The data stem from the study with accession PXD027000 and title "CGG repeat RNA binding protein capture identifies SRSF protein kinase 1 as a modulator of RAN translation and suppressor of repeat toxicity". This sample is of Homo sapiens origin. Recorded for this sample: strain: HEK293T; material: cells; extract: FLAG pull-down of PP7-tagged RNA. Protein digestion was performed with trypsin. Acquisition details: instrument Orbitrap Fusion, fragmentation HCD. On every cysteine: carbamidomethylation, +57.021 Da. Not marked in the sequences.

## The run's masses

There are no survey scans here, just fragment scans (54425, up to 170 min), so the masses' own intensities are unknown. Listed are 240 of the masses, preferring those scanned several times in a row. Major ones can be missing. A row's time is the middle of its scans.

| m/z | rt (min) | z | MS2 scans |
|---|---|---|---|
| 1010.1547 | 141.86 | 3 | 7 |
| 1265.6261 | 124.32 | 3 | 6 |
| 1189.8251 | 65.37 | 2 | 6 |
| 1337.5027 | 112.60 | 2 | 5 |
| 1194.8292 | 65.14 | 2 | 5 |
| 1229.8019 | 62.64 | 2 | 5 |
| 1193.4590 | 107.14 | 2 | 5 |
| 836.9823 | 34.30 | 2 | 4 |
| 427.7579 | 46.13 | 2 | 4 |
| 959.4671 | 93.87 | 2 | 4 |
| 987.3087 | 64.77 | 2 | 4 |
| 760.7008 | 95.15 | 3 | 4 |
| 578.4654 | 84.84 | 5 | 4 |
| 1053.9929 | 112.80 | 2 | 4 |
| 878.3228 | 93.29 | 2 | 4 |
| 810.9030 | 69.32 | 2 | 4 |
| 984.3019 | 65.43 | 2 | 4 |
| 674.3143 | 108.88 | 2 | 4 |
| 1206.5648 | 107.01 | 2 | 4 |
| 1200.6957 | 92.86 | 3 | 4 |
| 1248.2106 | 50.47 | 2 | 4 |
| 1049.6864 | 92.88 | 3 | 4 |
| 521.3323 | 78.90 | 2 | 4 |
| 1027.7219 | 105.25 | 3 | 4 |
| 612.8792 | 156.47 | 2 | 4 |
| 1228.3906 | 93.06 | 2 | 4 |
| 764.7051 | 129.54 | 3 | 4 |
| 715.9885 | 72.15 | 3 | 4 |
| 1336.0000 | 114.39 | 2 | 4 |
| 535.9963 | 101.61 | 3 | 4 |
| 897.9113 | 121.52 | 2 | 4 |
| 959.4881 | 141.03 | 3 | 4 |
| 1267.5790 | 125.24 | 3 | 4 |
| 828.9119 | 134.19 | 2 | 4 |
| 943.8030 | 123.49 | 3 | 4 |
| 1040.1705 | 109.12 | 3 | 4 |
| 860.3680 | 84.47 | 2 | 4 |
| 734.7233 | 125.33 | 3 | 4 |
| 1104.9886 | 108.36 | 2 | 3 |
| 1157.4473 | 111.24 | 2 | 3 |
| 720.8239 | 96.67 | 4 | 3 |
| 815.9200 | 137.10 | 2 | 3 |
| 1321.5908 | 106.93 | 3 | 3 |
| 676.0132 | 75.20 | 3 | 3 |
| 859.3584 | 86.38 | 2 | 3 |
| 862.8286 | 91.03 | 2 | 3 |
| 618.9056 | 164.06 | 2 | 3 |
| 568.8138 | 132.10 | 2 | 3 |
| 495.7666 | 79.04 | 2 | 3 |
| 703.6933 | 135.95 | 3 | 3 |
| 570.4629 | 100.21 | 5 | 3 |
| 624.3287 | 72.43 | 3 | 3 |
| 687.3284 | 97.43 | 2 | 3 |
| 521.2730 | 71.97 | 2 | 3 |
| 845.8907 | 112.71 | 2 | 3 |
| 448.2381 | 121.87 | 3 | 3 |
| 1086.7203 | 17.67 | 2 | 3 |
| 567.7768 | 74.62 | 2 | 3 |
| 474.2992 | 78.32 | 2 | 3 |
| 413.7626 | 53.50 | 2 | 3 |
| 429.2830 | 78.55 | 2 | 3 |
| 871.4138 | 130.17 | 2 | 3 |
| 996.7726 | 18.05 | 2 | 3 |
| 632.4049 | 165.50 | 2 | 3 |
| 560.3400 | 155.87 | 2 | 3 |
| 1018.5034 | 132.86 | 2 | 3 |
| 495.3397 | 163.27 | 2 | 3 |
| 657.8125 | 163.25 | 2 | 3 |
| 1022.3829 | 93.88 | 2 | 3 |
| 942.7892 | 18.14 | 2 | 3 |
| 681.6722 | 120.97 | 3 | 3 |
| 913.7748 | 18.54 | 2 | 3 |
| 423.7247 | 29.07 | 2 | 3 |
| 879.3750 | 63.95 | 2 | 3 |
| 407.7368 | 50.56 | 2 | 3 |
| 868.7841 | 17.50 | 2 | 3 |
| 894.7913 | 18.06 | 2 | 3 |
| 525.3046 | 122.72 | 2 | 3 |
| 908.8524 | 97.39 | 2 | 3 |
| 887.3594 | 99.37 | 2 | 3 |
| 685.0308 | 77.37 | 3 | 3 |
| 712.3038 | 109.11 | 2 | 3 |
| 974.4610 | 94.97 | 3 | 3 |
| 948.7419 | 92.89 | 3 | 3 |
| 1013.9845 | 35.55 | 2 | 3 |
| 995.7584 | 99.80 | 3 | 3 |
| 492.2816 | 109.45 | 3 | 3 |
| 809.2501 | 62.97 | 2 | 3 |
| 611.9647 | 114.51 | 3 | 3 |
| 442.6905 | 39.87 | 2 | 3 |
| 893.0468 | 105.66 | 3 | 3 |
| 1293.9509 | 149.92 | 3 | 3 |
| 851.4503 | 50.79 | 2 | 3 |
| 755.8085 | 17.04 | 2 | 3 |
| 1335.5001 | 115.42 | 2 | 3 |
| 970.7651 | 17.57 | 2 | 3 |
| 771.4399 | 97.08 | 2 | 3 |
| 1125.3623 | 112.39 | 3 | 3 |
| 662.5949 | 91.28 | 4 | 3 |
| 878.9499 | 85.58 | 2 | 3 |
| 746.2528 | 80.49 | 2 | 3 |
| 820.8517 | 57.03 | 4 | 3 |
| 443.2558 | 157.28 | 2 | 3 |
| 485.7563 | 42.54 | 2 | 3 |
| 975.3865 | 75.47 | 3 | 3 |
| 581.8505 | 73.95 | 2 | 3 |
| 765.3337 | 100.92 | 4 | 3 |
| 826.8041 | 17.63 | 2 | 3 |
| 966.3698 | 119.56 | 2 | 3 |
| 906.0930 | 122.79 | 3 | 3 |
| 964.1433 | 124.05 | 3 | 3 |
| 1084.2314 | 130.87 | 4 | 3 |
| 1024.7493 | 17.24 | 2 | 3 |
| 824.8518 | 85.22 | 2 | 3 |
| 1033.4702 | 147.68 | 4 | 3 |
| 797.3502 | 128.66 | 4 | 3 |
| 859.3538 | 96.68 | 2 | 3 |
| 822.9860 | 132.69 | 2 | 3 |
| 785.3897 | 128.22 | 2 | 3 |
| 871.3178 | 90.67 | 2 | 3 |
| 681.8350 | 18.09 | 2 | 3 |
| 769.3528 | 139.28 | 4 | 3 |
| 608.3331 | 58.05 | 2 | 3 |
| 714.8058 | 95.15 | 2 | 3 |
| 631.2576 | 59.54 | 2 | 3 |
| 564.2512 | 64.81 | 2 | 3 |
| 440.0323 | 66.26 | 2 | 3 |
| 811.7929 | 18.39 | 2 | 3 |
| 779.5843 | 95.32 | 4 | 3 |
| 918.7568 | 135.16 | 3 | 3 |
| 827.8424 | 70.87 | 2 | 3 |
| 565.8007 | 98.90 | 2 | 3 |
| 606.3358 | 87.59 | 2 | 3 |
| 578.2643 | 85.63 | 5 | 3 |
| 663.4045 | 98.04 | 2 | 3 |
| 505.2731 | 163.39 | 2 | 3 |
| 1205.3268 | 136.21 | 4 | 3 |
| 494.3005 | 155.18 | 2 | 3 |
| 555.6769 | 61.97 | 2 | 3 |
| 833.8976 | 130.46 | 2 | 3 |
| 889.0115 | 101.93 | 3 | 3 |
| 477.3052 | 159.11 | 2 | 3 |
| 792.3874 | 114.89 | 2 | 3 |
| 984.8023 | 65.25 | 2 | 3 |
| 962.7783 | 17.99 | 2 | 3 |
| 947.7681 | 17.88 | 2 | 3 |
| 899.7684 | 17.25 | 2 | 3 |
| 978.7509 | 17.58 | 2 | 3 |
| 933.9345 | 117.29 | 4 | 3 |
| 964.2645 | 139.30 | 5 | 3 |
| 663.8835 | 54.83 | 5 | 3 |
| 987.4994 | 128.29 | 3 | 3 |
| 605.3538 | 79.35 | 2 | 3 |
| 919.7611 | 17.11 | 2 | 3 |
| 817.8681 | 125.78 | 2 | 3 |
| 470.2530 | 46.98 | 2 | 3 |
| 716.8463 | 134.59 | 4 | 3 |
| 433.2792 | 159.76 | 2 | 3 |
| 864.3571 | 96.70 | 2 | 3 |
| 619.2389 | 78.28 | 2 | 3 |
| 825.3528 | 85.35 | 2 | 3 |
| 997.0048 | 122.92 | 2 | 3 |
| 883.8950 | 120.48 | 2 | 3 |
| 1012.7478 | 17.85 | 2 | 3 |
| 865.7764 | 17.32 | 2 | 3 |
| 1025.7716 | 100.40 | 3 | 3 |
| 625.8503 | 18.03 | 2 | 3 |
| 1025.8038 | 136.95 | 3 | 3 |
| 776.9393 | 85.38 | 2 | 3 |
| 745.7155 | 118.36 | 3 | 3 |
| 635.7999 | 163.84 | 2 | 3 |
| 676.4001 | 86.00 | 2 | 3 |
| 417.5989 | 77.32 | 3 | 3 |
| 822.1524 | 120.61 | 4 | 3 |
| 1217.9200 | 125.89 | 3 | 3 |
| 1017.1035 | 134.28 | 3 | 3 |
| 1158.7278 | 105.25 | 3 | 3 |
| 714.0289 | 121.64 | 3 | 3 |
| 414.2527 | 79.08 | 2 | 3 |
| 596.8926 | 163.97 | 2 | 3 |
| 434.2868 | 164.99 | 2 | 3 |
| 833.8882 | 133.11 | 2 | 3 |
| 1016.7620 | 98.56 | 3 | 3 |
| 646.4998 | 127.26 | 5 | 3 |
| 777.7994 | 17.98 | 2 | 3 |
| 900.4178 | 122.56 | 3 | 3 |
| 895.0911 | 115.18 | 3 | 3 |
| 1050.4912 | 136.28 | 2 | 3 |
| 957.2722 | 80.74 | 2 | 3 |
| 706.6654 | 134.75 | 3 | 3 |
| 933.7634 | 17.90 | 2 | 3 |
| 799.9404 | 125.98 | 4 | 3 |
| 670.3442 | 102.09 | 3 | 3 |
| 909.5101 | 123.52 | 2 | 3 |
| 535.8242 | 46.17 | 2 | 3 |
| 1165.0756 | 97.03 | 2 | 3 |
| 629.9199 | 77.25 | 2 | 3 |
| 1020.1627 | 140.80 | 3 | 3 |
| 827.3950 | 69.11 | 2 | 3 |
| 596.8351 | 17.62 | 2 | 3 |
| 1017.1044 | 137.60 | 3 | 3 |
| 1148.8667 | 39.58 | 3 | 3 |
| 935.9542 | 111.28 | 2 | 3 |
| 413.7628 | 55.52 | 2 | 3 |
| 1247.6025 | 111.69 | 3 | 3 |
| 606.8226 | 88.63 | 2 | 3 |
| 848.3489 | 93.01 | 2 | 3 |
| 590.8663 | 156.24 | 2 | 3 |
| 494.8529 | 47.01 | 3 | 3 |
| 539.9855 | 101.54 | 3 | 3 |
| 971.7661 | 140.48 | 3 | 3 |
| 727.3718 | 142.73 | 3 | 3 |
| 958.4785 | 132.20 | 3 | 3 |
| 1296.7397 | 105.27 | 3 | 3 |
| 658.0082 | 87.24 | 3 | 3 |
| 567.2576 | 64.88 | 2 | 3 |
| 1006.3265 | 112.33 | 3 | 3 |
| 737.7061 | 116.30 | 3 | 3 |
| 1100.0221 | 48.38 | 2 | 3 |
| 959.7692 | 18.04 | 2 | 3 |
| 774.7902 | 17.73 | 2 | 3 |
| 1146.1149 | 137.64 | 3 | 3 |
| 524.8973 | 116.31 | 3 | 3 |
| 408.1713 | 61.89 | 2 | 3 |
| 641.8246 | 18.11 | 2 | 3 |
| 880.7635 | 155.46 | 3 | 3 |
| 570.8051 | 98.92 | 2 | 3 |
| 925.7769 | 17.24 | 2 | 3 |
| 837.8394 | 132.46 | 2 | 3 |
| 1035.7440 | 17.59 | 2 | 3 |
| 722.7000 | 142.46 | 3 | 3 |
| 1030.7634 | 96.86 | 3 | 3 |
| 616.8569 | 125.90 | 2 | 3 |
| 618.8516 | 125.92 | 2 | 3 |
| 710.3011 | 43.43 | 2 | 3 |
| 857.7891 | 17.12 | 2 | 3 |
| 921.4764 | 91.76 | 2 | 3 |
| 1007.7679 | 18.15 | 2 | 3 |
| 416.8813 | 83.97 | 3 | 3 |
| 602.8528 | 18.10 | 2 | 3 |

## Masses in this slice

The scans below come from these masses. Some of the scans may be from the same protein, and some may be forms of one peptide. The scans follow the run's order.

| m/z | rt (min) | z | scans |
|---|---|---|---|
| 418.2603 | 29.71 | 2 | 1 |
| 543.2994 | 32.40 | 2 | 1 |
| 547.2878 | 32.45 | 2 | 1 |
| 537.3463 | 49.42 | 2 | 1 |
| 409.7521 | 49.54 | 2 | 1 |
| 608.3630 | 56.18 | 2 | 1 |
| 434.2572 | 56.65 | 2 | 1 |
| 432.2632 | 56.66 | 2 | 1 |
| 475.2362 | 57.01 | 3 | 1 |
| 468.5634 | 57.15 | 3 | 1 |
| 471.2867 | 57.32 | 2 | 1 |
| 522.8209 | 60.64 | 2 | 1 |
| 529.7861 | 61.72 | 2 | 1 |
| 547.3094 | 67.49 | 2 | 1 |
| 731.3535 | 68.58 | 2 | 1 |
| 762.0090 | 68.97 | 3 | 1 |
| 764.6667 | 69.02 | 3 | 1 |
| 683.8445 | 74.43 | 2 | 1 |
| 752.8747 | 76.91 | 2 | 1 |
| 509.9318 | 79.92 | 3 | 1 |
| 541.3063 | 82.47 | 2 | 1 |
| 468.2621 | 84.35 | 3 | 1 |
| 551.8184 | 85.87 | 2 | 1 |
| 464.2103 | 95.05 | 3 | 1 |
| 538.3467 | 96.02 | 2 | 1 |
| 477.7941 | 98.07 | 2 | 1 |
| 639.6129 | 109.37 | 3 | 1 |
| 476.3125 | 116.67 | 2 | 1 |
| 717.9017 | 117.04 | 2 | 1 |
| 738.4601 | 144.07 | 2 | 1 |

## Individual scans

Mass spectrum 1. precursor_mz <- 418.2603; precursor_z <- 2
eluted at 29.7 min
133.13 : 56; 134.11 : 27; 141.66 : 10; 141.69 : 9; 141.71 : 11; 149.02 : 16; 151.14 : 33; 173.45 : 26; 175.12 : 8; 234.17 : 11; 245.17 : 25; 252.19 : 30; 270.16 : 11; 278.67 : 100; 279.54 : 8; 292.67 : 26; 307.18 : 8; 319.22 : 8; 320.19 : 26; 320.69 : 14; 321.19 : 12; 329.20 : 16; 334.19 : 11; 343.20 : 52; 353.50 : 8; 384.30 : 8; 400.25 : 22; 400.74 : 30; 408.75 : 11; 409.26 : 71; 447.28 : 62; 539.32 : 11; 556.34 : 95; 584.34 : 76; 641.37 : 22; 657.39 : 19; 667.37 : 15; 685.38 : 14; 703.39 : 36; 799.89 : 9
Ion assignments: 151.14 is y1 +K[+4.0251] | 252.19 is y2 +T | 319.22 is b3 +VR[+6.0201]G | 447.28 is b4 +Q | 584.34 is b5 +H | 292.67 is b5^2+ | 685.38 is b6 +T | 343.20 is b6^2+ | 133.13 is y1-H2O | 134.11 is y1-NH3 | 234.17 is y2-H2O | 245.17 is b2-NH3 | 667.37 is b6-H2O | 334.19 is b6-H2O^2+ | 556.34 is a5 | 657.39 is a6 | 409.26 is prec-H2O^2+
Best hit: VR[+6.0201]GQHTK[+4.0251]
P(correct): 0.98

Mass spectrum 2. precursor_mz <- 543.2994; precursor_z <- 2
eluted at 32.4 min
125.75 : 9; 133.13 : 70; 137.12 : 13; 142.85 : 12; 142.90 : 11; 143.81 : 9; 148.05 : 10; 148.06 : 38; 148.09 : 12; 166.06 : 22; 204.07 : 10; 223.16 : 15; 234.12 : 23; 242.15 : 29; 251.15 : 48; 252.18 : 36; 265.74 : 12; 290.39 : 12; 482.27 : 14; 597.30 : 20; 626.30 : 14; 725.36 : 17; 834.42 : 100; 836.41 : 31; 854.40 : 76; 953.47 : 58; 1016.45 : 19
Ion assignments: 252.18 is y2 +TK[+4.0251] | 482.27 is y4 +TE | 597.30 is y5 +D | 725.36 is y6 +Q | 854.40 is y7 +E | 953.47 is y8 +V | 834.42 is b7 | 133.13 is y1-H2O
Best hit: K[+4.0251]VEQDTETK[+4.0251]
P(correct): 0.99

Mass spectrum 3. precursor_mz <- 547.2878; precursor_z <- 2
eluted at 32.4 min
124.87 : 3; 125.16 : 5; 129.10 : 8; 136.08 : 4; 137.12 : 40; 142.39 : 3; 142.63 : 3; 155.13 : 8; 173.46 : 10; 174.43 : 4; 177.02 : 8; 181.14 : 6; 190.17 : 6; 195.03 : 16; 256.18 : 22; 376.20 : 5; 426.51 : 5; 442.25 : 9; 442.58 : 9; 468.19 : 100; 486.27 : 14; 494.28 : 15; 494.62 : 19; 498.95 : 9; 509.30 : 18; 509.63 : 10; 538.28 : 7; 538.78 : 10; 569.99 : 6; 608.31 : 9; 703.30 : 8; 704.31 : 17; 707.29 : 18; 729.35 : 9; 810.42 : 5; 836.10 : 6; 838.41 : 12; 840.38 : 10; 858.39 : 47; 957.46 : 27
Ion assignments: 155.13 is y1 +K[+8.0142] | 256.18 is y2 +T | 486.27 is y4 +TE | 729.35 is y6 +QD | 858.39 is y7 +E | 957.46 is y8 +V | 608.31 is b5 | 838.41 is b7 +TE | 137.12 is y1-H2O | 840.38 is y7-H2O | 538.28 is prec-H2O^2+ | 538.78 is prec-NH3^2+
Best hit: K[+8.0142]VEQDTETK[+8.0142]
P(correct): 0.99

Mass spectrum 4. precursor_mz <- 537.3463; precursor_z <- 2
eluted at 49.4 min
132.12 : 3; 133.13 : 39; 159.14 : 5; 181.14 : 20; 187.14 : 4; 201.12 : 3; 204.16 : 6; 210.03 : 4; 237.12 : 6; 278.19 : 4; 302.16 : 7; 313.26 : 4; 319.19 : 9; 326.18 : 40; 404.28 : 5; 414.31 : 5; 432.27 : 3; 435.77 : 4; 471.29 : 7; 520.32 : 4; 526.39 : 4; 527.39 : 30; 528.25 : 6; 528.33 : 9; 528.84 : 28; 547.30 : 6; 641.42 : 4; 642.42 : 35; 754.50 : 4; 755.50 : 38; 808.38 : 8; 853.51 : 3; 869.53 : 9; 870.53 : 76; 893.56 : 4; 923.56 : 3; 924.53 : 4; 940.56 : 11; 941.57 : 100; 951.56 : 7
Ion assignments: 181.14 is y1 +R[+6.0201] | 313.26 is y2 +K[+4.0251] | 414.31 is y3 +T | 527.39 is y4 +L | 642.42 is y5 +D | 755.50 is y6 +I | 870.53 is y7 +D | 435.77 is y7^2+ | 941.57 is y8 +A | 471.29 is y8^2+ | 204.16 is b2 +K[+4.0251]A | 319.19 is b3 +D | 432.27 is b4 +I | 547.30 is b5 +D | 893.56 is b8 +LTK[+4.0251] | 853.51 is y7-NH3 | 923.56 is y8-H2O | 924.53 is y8-NH3 | 187.14 is b2-NH3 | 302.16 is b3-NH3 | 404.28 is a4 | 528.84 is prec-NH3^2+
Best hit: K[+4.0251]ADIDLTK[+4.0251]R[+6.0201]
P(correct): 0.99

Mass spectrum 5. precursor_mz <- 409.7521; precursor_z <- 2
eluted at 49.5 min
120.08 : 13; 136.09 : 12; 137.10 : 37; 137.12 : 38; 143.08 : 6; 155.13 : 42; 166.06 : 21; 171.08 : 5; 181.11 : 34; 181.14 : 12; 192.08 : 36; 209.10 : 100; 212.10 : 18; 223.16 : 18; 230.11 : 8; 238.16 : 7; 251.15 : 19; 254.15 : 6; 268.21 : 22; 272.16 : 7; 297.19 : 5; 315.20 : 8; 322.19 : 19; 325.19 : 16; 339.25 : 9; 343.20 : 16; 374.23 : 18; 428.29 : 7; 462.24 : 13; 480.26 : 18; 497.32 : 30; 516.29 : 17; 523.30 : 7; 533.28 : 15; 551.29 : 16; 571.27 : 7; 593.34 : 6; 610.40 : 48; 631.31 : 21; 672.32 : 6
Ion assignments: 155.13 is y1 +K[+8.0142] | 268.21 is y2 +L | 339.25 is y3 +A | 497.32 is y5 +GT | 610.40 is y6 +L | 374.23 is y7^2+ +H | 209.10 is b2 +AH | 322.19 is b3 +L | 480.26 is b5 +GT | 551.29 is b6 +A | 137.12 is y1-H2O | 297.19 is y6-NH3^2+ | 462.24 is b5-H2O | 533.28 is b6-H2O | 181.11 is a2 | 523.30 is a6 | 212.10 is int. GTA-H2O | 223.16 is int. HL-CO | 230.11 is int. GTA | 251.15 is int. HL | 254.15 is int. LGT-H2O | 272.16 is int. LGT | 343.20 is int. LGTA
Best hit: AHLGTALK[+8.0142]
P(correct): 0.99

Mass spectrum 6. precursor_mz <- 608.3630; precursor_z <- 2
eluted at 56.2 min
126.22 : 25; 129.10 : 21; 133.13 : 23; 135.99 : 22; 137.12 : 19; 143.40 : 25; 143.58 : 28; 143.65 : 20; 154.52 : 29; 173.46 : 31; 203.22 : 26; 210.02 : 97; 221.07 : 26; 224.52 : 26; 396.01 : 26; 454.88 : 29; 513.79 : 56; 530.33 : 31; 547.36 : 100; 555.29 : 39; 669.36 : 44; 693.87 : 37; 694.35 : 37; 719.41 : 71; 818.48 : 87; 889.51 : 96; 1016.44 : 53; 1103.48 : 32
Ion assignments: 547.36 is y5 | 719.41 is y7 +GD | 818.48 is y8 +V | 889.51 is y9 +A | 513.79 is y10^2+ +H | 669.36 is b7 | 530.33 is y5-NH3
Best hit: K[+4.0251]GHAVGDIPGVR[+6.0201]
P(correct): 0.90

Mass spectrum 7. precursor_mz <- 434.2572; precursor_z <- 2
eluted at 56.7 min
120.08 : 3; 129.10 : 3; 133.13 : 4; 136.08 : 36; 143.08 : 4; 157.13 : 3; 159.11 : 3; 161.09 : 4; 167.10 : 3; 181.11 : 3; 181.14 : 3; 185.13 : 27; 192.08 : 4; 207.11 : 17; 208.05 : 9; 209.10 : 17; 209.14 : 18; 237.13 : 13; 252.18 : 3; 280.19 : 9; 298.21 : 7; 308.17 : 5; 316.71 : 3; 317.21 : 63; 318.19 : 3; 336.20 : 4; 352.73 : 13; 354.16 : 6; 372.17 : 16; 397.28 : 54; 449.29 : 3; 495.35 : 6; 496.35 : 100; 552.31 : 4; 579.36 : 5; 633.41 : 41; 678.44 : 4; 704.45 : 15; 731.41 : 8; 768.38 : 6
Ion assignments: 185.13 is y1 +R[+10.0083] | 298.21 is y2 +L | 397.28 is y3 +V | 496.35 is y4 +V | 633.41 is y5 +H | 317.21 is y5^2+ | 704.45 is y6 +A | 352.73 is y6^2+ | 372.17 is b3 +YAH | 354.16 is b3-H2O | 207.11 is a2 | 181.11 is int. AH-CO | 209.10 is int. AH | 209.14 is int. HV-CO | 237.13 is int. HV | 308.17 is int. AHV | 336.20 is int. HVV | 449.29 is int. HVVL | 136.08 is imm Y
Best hit: YAHVVLR[+10.0083]
P(correct): 0.99

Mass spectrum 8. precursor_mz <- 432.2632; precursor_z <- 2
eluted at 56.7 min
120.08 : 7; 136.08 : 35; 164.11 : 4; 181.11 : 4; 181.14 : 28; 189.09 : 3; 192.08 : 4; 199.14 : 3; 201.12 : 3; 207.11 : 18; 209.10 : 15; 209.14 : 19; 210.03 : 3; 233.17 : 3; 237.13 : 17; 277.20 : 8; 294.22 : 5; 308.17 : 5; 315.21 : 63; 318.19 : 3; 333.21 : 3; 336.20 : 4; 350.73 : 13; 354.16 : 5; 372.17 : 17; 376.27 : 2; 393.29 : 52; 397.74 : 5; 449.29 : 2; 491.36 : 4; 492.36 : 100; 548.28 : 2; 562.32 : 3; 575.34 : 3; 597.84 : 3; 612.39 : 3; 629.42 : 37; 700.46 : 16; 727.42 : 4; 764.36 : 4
Relative to scan 7, this peptide measures about 3.99 Da lighter. Recurring here: scan 7's b3. Moved by the same mass: that scan's y1 to 181.14, y2 to 294.22, y3 to 393.29, y4 to 492.36, y5 to 629.42.
Ion assignments: 181.14 is y1 +R[+6.0201] | 294.22 is y2 +L | 393.29 is y3 +V | 492.36 is y4 +V | 629.42 is y5 +H | 315.21 is y5^2+ | 700.46 is y6 +A | 350.73 is y6^2+ | 372.17 is b3 +YAH | 164.11 is y1-NH3 | 277.20 is y2-NH3 | 376.27 is y3-NH3 | 612.39 is y5-NH3 | 354.16 is b3-H2O | 207.11 is a2 | 199.14 is int. VV | 209.10 is int. AH | 209.14 is int. HV-CO | 237.13 is int. HV | 308.17 is int. AHV | 336.20 is int. HVV | 449.29 is int. HVVL | 136.08 is imm Y
Best hit: YAHVVLR[+6.0201]
P(correct): 0.99

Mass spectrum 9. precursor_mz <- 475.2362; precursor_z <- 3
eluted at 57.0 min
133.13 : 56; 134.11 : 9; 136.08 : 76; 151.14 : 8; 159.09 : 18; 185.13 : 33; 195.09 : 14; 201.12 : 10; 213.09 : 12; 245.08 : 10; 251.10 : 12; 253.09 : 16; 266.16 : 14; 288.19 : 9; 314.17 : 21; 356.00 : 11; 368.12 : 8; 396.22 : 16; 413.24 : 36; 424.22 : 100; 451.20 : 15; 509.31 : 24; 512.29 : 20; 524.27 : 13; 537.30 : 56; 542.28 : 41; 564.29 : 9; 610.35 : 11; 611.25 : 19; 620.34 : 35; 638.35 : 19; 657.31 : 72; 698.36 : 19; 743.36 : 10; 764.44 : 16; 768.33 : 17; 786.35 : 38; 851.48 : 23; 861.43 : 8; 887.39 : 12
Ion assignments: 185.13 is y1 +R[+10.0083] | 314.17 is y2 +E | 413.24 is y3 +V | 542.28 is y4 +E | 657.31 is y5 +D | 786.35 is y6 +E | 887.39 is y7 +T | 424.22 is b4 | 537.30 is b5 +L | 638.35 is b6 +T | 524.27 is y4-H2O | 768.33 is y6-H2O | 620.34 is b6-H2O | 396.22 is a4 | 509.31 is a5 | 610.35 is a6 | 245.08 is int. ED
Best hit: R[+10.0083]AGELTEDEVER[+10.0083]
P(correct): 0.99

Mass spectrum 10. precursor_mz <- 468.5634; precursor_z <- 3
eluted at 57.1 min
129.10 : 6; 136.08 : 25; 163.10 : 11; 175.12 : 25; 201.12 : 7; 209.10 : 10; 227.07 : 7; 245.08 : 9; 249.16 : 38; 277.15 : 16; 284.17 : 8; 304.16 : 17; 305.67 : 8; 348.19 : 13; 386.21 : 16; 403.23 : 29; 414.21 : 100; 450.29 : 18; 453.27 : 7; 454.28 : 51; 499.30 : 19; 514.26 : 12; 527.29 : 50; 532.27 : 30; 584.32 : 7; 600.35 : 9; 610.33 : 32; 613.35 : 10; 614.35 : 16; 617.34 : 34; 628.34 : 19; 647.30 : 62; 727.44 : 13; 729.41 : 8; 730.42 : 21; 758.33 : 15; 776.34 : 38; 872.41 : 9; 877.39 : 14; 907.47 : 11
Ion assignments: 175.12 is y1 +R | 304.16 is y2 +E | 403.23 is y3 +V | 532.27 is y4 +E | 647.30 is y5 +D | 776.34 is y6 +E | 877.39 is y7 +T | 414.21 is b4 | 527.29 is b5 +L | 628.34 is b6 +T | 872.41 is b8 +ED | 514.26 is y4-H2O | 758.33 is y6-H2O | 610.33 is b6-H2O | 305.67 is b6-H2O^2+ | 386.21 is a4 | 499.30 is a5 | 600.35 is a6 | 227.07 is int. ED-H2O | 245.08 is int. ED
Best hit: RAGELTEDEVER
P(correct): 0.99

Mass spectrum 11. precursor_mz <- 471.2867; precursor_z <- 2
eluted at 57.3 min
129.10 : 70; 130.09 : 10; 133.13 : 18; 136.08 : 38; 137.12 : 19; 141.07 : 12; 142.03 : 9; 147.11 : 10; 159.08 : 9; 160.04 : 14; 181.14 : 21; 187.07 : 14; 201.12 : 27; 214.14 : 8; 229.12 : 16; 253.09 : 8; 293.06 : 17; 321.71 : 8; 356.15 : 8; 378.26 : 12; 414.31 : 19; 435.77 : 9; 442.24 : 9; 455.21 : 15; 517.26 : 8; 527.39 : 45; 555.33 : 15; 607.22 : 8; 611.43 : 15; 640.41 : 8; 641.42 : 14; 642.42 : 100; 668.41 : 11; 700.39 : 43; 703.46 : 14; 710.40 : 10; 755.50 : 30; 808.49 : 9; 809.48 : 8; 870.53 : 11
Against scan 4, this peptide measures about 132.12 Da lighter. Shared peaks include that scan's y1, y3, y4, y5, y6, y7 and y7^2+. Moved by the same mass: that scan's b3 to 187.07 (b2 here).
Ion assignments: 181.14 is y1 +R[+6.0201] | 414.31 is y3 +TK[+4.0251] | 527.39 is y4 +L | 642.42 is y5 +D | 321.71 is y5^2+ | 755.50 is y6 +I | 378.26 is y6^2+ | 870.53 is y7 +D | 435.77 is y7^2+ | 187.07 is b2 +AD | 159.08 is a2
Best hit: ADIDLTK[+4.0251]R[+6.0201]
P(correct): 0.99

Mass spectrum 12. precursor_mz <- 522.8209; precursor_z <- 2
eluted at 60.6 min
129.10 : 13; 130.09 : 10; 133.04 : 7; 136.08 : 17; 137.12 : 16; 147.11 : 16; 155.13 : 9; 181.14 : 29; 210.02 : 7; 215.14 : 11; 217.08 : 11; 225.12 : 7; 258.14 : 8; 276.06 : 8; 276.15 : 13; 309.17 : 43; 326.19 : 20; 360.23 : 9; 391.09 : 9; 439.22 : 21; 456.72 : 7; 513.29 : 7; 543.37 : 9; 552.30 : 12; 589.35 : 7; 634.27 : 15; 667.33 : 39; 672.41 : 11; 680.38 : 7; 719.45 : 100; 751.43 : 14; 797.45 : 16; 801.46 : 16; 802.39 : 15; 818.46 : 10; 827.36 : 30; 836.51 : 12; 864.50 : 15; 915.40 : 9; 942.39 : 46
Ion assignments: 181.14 is y1 +R[+6.0201] | 719.45 is y7 | 360.23 is y7^2+ | 326.19 is b2 +YR[+6.0201] | 680.38 is b6 | 751.43 is b7 +A | 864.50 is b8 +L | 309.17 is b2-NH3 | 836.51 is a8 | 258.14 is int. GTV | 136.08 is imm Y
Best hit: YR[+6.0201]PGTVALR[+6.0201]
P(correct): 0.98

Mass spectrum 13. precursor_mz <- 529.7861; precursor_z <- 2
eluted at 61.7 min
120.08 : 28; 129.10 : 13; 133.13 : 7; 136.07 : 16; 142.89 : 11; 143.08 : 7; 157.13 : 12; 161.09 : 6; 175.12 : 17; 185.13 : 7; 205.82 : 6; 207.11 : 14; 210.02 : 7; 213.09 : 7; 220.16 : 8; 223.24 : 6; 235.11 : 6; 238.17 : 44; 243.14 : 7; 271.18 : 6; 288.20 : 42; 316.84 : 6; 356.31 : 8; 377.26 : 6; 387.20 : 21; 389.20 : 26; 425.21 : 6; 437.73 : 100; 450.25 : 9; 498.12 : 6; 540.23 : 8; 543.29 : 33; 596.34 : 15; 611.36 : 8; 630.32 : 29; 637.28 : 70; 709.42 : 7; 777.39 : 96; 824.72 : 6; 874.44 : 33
Ion assignments: 238.17 is y2 +SK[+4.0251] | 450.25 is y4 +PD | 777.39 is y7 +PET | 389.20 is y7^2+ | 874.44 is y8 +P | 437.73 is y8^2+ | 185.13 is b2 +IA | 133.13 is y1-H2O | 220.16 is y2-H2O | 157.13 is a2 | 213.09 is int. PD | 425.21 is int. PPET | 637.28 is int. PPETPD
Best hit: IAPPETPDSK[+4.0251]
P(correct): 0.60
Alternative assignments: something else, probability 0.40

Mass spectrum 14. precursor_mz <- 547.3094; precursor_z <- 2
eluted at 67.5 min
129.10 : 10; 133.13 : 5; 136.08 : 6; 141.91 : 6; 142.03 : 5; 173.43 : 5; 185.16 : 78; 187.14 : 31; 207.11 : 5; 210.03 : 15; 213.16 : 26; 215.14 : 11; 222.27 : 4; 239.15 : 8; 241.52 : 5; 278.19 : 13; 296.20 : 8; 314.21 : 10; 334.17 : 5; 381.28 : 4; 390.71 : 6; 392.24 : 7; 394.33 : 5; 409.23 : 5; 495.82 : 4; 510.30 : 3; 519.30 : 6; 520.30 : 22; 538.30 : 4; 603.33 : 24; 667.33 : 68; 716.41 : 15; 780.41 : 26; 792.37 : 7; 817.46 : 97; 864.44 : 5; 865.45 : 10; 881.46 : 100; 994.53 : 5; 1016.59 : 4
Ion assignments: 278.19 is y2 +PR[+6.0201] | 392.24 is y3 +N | 520.30 is y4 +Q | 667.33 is y5 +M[+15.9949] | 334.17 is y5^2+ | 780.41 is y6 +I | 390.71 is y6^2+ | 881.46 is y7 +T | 994.53 is y8 +I | 213.16 is b2 +VI | 314.21 is b3 +T | 603.33 is y5-CH4SO | 716.41 is y6-CH4SO | 817.46 is y7-CH4SO | 864.44 is y7-NH3 | 296.20 is b3-H2O | 185.16 is a2 | 538.30 is prec-H2O^2+ | 187.14 is int. IT-CO | 215.14 is int. IT
Best hit: VITIM[+15.9949]QNPR[+6.0201]
P(correct): 0.99

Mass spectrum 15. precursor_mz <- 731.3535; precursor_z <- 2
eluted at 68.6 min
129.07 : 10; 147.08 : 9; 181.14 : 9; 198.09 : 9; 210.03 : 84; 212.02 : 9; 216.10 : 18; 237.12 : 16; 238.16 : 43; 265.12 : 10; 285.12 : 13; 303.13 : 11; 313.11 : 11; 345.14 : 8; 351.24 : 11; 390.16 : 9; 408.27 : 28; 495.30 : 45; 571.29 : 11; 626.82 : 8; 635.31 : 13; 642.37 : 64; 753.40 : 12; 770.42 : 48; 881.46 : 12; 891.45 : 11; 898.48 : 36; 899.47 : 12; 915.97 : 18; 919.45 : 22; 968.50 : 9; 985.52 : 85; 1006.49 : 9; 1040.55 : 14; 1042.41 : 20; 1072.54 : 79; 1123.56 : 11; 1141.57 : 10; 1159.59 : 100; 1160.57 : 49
Ion assignments: 181.14 is y1 +R[+6.0201] | 238.16 is y2 +G | 351.24 is y3 +I | 408.27 is y4 +G | 495.30 is y5 +S | 642.37 is y6 +F | 770.42 is y7 +Q | 898.48 is y8 +Q | 985.52 is y9 +S | 1072.54 is y10 +S | 1159.59 is y11 +S | 303.13 is b3 +SSQ | 390.16 is b4 +S | 753.40 is y7-NH3 | 881.46 is y8-NH3 | 968.50 is y9-NH3 | 1141.57 is y11-H2O | 571.29 is y11-H2O^2+ | 635.31 is y12-H2O^2+ | 285.12 is b3-H2O | 147.08 is a2 | 198.09 is int. SQ-H2O | 216.10 is int. SQ
Best hit: SSQSSSQQFSGIGR[+6.0201]
P(correct): 0.99

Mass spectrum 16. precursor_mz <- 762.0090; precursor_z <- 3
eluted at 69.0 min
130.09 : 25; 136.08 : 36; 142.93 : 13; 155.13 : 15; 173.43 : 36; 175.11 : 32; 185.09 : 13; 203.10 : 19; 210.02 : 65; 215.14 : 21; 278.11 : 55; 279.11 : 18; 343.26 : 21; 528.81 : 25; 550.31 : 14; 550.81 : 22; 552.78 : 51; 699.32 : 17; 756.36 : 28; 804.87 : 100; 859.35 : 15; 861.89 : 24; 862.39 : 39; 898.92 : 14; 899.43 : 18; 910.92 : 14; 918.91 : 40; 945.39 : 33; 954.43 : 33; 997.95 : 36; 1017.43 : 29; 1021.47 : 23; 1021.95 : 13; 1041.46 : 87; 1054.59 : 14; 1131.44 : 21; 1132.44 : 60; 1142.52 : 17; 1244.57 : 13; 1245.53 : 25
Ion assignments: 343.26 is y2 +R[+6.0201]R[+6.0201] | 862.39 is y6 | 699.32 is y10^2+ | 804.87 is y12^2+ +PN | 861.89 is y13^2+ +N | 918.91 is y14^2+ +N | 954.43 is y15^2+ +A | 997.95 is y16^2+ +S | 1041.46 is y17^2+ +S | 203.10 is b2 +TT | 185.09 is b2-H2O | 175.11 is a2 | 136.08 is imm Y
Best hit: TTSSANNPNLMYQDECDR[+6.0201]R[+6.0201]
P(correct): 0.99

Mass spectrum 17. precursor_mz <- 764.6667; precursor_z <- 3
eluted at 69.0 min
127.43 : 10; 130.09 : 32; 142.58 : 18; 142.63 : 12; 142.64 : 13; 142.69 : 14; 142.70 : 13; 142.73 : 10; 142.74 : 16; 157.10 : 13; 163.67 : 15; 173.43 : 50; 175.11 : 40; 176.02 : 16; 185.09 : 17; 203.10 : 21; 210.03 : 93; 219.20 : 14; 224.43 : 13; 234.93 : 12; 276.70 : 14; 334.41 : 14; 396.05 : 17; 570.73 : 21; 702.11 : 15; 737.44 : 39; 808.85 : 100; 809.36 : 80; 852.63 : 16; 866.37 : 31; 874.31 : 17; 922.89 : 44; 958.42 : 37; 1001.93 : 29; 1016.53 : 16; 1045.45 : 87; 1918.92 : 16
Against scan 16, this peptide measures about 7.97 Da heavier. The peaks in common include scan 16's b2. Shifted by that mass, divided by the ion's charge: that scan's y12^2+ to 808.85, y14^2+ to 922.89, y15^2+ to 958.42, y16^2+ to 1001.93, y17^2+ to 1045.45.
Ion assignments: 808.85 is y12^2+ | 922.89 is y14^2+ +NN | 958.42 is y15^2+ +A | 1001.93 is y16^2+ +S | 1045.45 is y17^2+ +S | 203.10 is b2 +TT | 185.09 is b2-H2O | 175.11 is a2
Best hit: TTSSANNPNLMYQDECDR[+10.0083]R[+10.0083]
P(correct): 0.90

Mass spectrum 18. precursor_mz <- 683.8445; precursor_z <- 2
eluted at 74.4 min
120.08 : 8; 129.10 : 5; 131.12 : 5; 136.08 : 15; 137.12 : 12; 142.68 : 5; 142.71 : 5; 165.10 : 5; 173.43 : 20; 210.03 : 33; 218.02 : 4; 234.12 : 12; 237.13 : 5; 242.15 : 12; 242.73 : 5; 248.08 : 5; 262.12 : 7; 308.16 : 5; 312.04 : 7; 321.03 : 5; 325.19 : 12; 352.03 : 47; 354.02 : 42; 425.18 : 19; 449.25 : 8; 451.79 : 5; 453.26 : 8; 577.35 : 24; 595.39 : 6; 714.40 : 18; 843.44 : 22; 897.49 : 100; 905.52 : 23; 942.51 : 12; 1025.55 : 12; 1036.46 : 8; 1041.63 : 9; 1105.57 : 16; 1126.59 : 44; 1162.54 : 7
Ion assignments: 577.35 is y5 | 714.40 is y6 +H | 843.44 is y7 +E | 942.51 is y8 +V | 1105.57 is y9 +Y | 262.12 is b2 +NF | 425.18 is b3 +Y | 234.12 is a2 | 120.08 is imm F | 136.08 is imm Y
Best hit: NFYVEHPEVAR[+6.0201]
P(correct): 0.99

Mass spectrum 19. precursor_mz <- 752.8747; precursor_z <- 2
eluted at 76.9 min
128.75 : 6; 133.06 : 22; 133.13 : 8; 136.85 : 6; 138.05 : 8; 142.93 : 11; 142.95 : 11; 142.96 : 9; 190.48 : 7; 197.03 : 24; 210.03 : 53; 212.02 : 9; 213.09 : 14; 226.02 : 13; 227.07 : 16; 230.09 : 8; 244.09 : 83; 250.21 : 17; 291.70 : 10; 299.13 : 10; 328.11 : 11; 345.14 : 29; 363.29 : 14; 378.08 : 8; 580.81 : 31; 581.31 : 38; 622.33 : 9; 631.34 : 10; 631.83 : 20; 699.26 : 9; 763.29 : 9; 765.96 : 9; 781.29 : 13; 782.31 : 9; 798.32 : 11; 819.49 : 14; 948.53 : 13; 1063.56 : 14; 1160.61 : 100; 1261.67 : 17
Ion assignments: 250.21 is y2 +VK[+4.0251] | 363.29 is y3 +I | 819.49 is y7 | 948.53 is y8 +E | 1063.56 is y9 +D | 1160.61 is y10 +P | 580.81 is y10^2+ | 1261.67 is y11 +T | 631.34 is y11^2+ | 244.09 is b2 +DQ | 345.14 is b3 +T | 133.13 is y1-H2O | 622.33 is y11-H2O^2+ | 227.07 is b2-NH3 | 328.11 is b3-NH3 | 213.09 is int. PD | 699.26 is int. PDENDQ | 581.31 is y10^2+ 13C
Best hit: DQTPDENDQVIVK[+4.0251]
P(correct): 0.99

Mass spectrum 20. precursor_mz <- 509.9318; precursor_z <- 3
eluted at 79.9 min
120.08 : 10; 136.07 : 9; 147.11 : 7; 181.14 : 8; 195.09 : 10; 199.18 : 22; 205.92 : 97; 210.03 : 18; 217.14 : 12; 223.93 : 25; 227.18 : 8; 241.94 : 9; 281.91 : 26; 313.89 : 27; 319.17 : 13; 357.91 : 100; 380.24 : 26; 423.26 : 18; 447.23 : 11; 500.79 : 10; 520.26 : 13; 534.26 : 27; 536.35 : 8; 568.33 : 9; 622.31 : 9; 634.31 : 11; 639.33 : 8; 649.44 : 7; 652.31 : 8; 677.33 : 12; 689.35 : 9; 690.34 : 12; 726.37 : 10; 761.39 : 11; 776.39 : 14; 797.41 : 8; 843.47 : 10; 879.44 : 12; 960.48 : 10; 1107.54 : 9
Ion assignments: 181.14 is y1 +R[+6.0201] | 380.24 is y3 +AQ | 639.33 is y5 +QM | 726.37 is y6 +S | 797.41 is y7 +A | 960.48 is y8 +Y | 1107.54 is y9 +F | 227.18 is b2 +II | 568.33 is b5 +GHF | 622.31 is y5-NH3 | 199.18 is a2 | 120.08 is imm F | 136.07 is imm Y
Best hit: IIGHFYASQMAQR[+6.0201]
P(correct): 0.99

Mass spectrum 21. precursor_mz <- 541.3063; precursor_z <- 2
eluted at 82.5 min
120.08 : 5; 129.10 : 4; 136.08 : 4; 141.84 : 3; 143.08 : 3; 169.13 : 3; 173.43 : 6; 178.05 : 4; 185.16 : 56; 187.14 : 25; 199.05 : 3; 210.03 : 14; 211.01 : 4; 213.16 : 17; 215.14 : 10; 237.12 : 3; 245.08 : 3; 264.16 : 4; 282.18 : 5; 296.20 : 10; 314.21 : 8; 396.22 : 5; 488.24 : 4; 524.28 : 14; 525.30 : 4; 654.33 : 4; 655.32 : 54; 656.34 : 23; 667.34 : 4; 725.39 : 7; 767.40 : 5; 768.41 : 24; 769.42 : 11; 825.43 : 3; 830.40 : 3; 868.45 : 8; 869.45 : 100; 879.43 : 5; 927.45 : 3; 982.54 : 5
Compared with scan 14, the neutral mass is about 12.01 Da lighter. The peaks in common include that scan's b2 and b3. Shifted by that mass: that scan's y5 to 655.32, y6 to 768.41, y7 to 869.45, y8 to 982.54.
Ion assignments: 282.18 is y2 +PR[+10.0083] | 396.22 is y3 +N | 524.28 is y4 +Q | 655.32 is y5 +M | 768.41 is y6 +I | 869.45 is y7 +T | 982.54 is y8 +I | 213.16 is b2 +VI | 314.21 is b3 +T | 296.20 is b3-H2O | 185.16 is a2 | 187.14 is int. IT-CO | 215.14 is int. IT
Best hit: VITIMQNPR[+10.0083]
P(correct): 0.99

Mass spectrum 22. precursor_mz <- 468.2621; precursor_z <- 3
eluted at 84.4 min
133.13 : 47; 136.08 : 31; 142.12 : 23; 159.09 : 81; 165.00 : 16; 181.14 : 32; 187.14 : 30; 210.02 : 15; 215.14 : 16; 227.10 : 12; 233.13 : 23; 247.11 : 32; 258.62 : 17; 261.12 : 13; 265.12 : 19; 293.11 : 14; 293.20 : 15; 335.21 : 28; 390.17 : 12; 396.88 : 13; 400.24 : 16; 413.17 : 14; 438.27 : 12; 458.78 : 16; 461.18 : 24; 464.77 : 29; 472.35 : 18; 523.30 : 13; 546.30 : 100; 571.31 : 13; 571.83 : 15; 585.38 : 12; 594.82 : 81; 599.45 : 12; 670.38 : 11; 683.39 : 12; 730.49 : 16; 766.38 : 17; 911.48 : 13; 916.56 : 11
Ion assignments: 181.14 is y1 +R[+6.0201] | 585.38 is y4 +ELR[+6.0201] | 293.20 is y4^2+ | 400.24 is y6^2+ +VD | 464.77 is y7^2+ +E | 546.30 is y8^2+ +Y | 594.82 is y9^2+ +P | 396.88 is y9^3+ | 215.14 is b2 +LT | 683.39 is y5-NH3 | 187.14 is a2 | 233.13 is int. PY-CO | 261.12 is int. PY | 265.12 is int. YE-CO | 293.11 is int. YE | 390.17 is int. PYE | 136.08 is imm Y
Best hit: LTPYEVDELR[+6.0201]R[+6.0201]
P(correct): 0.99

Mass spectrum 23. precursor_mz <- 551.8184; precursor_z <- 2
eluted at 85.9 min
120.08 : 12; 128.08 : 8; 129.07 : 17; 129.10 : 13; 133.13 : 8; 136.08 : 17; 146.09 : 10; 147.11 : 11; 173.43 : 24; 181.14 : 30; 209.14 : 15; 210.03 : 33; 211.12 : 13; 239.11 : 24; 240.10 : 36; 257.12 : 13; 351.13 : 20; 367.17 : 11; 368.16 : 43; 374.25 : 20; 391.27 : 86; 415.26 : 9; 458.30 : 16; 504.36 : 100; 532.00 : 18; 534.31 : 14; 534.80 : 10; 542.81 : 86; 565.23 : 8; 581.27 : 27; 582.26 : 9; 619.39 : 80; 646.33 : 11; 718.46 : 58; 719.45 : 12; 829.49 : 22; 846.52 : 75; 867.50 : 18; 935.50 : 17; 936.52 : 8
Ion assignments: 181.14 is y1 +R[+6.0201] | 391.27 is y3 +PL | 504.36 is y4 +I | 619.39 is y5 +D | 718.46 is y6 +V | 846.52 is y7 +Q | 257.12 is b2 +QQ | 374.25 is y3-NH3 | 829.49 is y7-NH3 | 239.11 is b2-H2O | 240.10 is b2-NH3 | 367.17 is b3-H2O | 368.16 is b3-NH3 | 581.27 is b5-H2O | 542.81 is prec-H2O^2+
Best hit: QQQVDIPLR[+6.0201]
P(correct): 0.99

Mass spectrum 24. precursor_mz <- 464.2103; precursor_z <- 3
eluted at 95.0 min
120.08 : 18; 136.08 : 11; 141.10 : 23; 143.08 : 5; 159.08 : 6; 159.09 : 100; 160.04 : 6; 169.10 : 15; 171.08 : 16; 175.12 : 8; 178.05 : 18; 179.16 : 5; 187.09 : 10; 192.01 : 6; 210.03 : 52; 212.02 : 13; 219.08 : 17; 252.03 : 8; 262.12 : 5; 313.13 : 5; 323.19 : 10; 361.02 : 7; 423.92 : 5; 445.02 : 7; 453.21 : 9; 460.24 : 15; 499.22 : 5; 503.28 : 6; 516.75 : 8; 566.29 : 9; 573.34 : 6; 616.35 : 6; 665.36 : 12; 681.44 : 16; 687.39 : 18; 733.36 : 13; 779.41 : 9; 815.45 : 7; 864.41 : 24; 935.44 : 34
Ion assignments: 323.19 is y3 +GDK[+4.0251] | 460.24 is y4 +H | 573.34 is y5 +I | 733.36 is y6 +C | 864.41 is y7 +M | 935.44 is y8 +A | 516.75 is y9^2+ +P | 159.09 is imm W
Best hit: DGWPAMCIHGDK[+4.0251]
P(correct): 0.99

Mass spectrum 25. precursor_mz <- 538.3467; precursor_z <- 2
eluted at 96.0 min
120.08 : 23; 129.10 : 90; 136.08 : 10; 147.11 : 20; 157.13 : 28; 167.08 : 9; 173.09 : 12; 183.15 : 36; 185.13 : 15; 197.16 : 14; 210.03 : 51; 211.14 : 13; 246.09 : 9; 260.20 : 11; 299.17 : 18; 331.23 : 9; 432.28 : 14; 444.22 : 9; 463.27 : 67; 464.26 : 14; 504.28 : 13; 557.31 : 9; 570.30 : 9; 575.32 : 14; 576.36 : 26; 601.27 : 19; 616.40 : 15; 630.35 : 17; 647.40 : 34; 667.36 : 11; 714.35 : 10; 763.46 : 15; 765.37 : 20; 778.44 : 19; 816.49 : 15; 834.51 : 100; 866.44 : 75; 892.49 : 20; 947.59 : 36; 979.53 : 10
Ion assignments: 147.11 is y1 +K | 260.20 is y2 +I | 331.23 is y3 +A | 432.28 is y4 +T | 616.40 is y6 +AI | 763.46 is y7 +F | 834.51 is y8 +A | 947.59 is y9 +I | 816.49 is b8 | 129.10 is y1-H2O | 120.08 is imm F
Best hit: KIAFAITAIK
P(correct): 0.99

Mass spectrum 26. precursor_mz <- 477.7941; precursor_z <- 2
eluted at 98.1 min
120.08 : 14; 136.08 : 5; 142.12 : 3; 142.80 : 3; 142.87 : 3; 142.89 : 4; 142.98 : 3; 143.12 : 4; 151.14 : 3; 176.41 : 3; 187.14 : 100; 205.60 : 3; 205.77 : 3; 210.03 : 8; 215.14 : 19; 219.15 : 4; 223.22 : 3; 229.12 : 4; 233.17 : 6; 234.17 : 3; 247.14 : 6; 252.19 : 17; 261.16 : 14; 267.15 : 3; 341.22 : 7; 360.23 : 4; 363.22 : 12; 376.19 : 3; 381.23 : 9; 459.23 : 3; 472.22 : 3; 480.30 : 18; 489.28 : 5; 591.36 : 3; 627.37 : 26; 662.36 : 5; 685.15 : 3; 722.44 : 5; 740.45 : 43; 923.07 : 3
Ion assignments: 151.14 is y1 +K[+4.0251] | 252.19 is y2 +T | 381.23 is y3 +E | 480.30 is y4 +V | 627.37 is y5 +F | 740.45 is y6 +I | 215.14 is b2 +TI | 234.17 is y2-H2O | 363.22 is y3-H2O | 722.44 is y6-H2O | 187.14 is a2 | 219.15 is int. FV-CO | 229.12 is int. VE | 233.17 is int. IF-CO | 247.14 is int. FV | 261.16 is int. IF | 376.19 is int. FVE | 120.08 is imm F
Best hit: TIIFVETK[+4.0251]
P(correct): 0.99

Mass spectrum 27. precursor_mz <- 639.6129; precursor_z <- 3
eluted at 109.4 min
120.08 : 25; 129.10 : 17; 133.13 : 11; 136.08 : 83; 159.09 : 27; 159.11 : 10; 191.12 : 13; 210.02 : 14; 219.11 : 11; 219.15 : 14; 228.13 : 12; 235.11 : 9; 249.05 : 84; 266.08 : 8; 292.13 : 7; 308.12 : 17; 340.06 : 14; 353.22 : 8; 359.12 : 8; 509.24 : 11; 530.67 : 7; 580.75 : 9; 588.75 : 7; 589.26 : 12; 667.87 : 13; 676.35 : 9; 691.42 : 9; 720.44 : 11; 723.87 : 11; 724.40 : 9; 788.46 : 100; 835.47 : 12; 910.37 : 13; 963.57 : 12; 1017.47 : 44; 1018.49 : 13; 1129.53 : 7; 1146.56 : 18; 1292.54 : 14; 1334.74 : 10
Ion assignments: 353.22 is y3 +AMK[+4.0251] | 676.35 is y5 +HW | 1017.47 is y8 +PDE | 509.24 is y8^2+ | 589.26 is y9^2+ +C | 1292.54 is y10 +D | 308.12 is b3 +SGY | 133.13 is y1-H2O | 580.75 is y9-NH3^2+ | 292.13 is int. GYA | 120.08 is imm F | 136.08 is imm Y | 159.09 is imm W
Best hit: SGYAFVDCPDEHWAMK[+4.0251]
P(correct): 0.90

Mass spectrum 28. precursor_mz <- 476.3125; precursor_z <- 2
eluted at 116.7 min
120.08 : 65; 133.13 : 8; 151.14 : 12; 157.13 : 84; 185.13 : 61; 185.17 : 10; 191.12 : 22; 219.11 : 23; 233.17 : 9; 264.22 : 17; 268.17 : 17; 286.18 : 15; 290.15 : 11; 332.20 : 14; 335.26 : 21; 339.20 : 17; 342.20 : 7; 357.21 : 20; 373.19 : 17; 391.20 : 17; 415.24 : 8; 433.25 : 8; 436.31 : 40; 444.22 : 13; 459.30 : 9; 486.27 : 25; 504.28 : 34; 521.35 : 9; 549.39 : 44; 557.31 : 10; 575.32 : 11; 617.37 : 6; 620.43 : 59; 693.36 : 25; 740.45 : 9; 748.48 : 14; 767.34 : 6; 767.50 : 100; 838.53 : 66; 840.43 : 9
Ion assignments: 151.14 is y1 +K[+4.0251] | 264.22 is y2 +I | 335.26 is y3 +A | 436.31 is y4 +T | 549.39 is y5 +I | 620.43 is y6 +A | 767.50 is y7 +F | 838.53 is y8 +A | 185.13 is b2 +IA | 332.20 is b3 +F | 617.37 is b6 +AIT | 133.13 is y1-H2O | 157.13 is a2 | 191.12 is int. AF-CO | 219.11 is int. AF | 268.17 is int. AIT-H2O | 286.18 is int. AIT | 290.15 is int. AFA | 357.21 is int. AITA | 433.25 is int. FAIT | 120.08 is imm F
Best hit: IAFAITAIK[+4.0251]
P(correct): 0.99

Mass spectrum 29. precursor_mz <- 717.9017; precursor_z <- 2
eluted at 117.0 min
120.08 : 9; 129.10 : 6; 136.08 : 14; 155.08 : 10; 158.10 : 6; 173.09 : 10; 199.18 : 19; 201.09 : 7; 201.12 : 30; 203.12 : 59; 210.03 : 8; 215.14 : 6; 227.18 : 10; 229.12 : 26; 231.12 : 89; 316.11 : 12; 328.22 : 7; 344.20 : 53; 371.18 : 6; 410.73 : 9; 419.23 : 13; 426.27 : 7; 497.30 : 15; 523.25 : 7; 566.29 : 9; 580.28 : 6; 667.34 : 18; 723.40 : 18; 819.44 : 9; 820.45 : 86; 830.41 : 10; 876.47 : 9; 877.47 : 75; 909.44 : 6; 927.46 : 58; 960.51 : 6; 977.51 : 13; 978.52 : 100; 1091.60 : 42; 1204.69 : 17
Ion assignments: 426.27 is y3 +QFK[+4.0251] | 497.30 is y4 +A | 723.40 is y6 +PE | 820.45 is y7 +P | 410.73 is y7^2+ | 877.47 is y8 +G | 978.52 is y9 +T | 1091.60 is y10 +I | 1204.69 is y11 +I | 231.12 is b2 +MV | 344.20 is b3 +I | 960.51 is y9-H2O | 203.12 is a2 | 155.08 is int. GP | 173.09 is int. EA-CO | 199.18 is int. II-CO | 201.09 is int. EA | 215.14 is int. IT | 227.18 is int. II | 328.22 is int. IIT | 523.25 is int. PPEAQ | 120.08 is imm F
Best hit: MVIITGPPEAQFK[+4.0251]
P(correct): 0.99

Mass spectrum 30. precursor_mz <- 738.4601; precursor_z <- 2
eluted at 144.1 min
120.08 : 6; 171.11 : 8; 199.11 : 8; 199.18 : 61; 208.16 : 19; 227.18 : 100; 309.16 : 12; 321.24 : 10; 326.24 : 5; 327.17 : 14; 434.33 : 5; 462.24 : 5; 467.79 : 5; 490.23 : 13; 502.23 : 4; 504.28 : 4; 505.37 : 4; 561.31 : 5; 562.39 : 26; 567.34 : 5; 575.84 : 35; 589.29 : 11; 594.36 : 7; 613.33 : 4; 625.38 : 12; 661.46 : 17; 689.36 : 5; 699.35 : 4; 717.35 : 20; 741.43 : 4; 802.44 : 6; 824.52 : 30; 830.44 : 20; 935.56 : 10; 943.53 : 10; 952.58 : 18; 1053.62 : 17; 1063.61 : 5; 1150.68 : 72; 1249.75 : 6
Ion assignments: 208.16 is y2 +GK[+4.0251] | 321.24 is y3 +I | 434.33 is y4 +I | 505.37 is y5 +A | 562.39 is y6 +G | 661.46 is y7 +V | 824.52 is y8 +Y | 952.58 is y9 +Q | 1053.62 is y10 +T | 1150.68 is y11 +P | 575.84 is y11^2+ | 1249.75 is y12 +V | 625.38 is y12^2+ | 227.18 is b2 +LL | 326.24 is b3 +V | 935.56 is y9-NH3 | 199.18 is a2 | 171.11 is int. IG | 199.11 is int. PT | 309.16 is int. PTQ-H2O | 327.17 is int. PTQ | 490.23 is int. PTQY | 589.29 is int. PTQYV
Best hit: LLVPTQYVGAIIGK[+4.0251]
P(correct): 0.99

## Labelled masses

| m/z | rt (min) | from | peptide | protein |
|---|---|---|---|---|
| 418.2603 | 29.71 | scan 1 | VR[+6.0201]GQHTK[+4.0251] | RPS18 |
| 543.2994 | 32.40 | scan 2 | K[+4.0251]VEQDTETK[+4.0251] | IGF2BP1 |
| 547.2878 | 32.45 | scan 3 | K[+8.0142]VEQDTETK[+8.0142] | IGF2BP1 |
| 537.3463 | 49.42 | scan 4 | K[+4.0251]ADIDLTK[+4.0251]R[+6.0201] | RPS18 |
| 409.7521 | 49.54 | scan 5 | AHLGTALK[+8.0142] | RPS23 |
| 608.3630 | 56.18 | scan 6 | K[+4.0251]GHAVGDIPGVR[+6.0201] | RPS23 |
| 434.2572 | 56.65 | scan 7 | YAHVVLR[+10.0083] | RPS18 |
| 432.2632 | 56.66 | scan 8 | YAHVVLR[+6.0201] | RPS18 |
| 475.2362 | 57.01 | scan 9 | R[+10.0083]AGELTEDEVER[+10.0083] | RPS18 |
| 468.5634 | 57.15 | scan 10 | RAGELTEDEVER | RPS18 |
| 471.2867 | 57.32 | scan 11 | ADIDLTK[+4.0251]R[+6.0201] | RPS18 (or a close relative) |
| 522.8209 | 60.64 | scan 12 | YR[+6.0201]PGTVALR[+6.0201] | H3-3A (or a close relative) |
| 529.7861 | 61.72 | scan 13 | IAPPETPDSK[+4.0251] (uncertain) | IGF2BP1, if the peptide is right |
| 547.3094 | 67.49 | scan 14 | VITIM[+15.9949]QNPR[+6.0201] | RPS18 |
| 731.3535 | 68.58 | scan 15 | SSQSSSQQFSGIGR[+6.0201] | DDX17 |
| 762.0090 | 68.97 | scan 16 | TTSSANNPNLMYQDECDR[+6.0201]R[+6.0201] | DDX17 |
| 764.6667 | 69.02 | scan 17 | TTSSANNPNLMYQDECDR[+10.0083]R[+10.0083] | DDX17 |
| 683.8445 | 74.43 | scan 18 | NFYVEHPEVAR[+6.0201] | DDX17 |
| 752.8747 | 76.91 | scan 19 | DQTPDENDQVIVK[+4.0251] | IGF2BP1 |
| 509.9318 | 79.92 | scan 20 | IIGHFYASQMAQR[+6.0201] | IGF2BP1 |
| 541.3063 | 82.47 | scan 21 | VITIMQNPR[+10.0083] | RPS18 |
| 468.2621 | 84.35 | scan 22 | LTPYEVDELR[+6.0201]R[+6.0201] | DDX17 |
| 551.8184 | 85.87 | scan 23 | QQQVDIPLR[+6.0201] | IGF2BP1 |
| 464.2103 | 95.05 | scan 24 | DGWPAMCIHGDK[+4.0251] | DDX17 |
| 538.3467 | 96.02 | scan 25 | KIAFAITAIK | RPS18 |
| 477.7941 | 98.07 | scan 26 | TIIFVETK[+4.0251] | DDX17 |
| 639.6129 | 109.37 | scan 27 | SGYAFVDCPDEHWAMK[+4.0251] | IGF2BP1 |
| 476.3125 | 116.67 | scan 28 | IAFAITAIK[+4.0251] | RPS18 |
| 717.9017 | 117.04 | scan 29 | MVIITGPPEAQFK[+4.0251] | IGF2BP1 (or a close relative) |
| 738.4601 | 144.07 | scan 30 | LLVPTQYVGAIIGK[+4.0251] | IGF2BP1 |

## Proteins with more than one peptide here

- Scans 1, 4, 7, 8, 9, 10, 11, 14, 21, 25 and 28: 8 peptides of Small ribosomal subunit protein uS13 (RPS18, P62269). These scans cover residues 25-34, 40-75 and 131-137 of its 152 residues. 1 of the peptides could also come from a close relative.
- Scans 2, 3, 19, 20, 23, 27, 29 and 30: 7 peptides of Insulin-like growth factor 2 mRNA-binding protein 1 (IGF2BP1, Q9NZI8). These scans cover residues 37-52, 191-213, 301-309, 453-465 and 526-551 of its 577 residues. 1 of the peptides could also come from a close relative. Scan 13 may belong here too.
- Scans 5 and 6: 2 peptides of Small ribosomal subunit protein uS12 (RPS23, P62266). These scans cover residues 30-37 and 108-119 of its 143 residues.
- Scans 15, 16, 17, 18, 22, 24 and 26: 6 peptides of Probable ATP-dependent RNA helicase DDX17 (DDX17, Q92841). These scans cover residues 133-154, 421-428, 441-452, 569-587 and 671-684 of its 729 residues.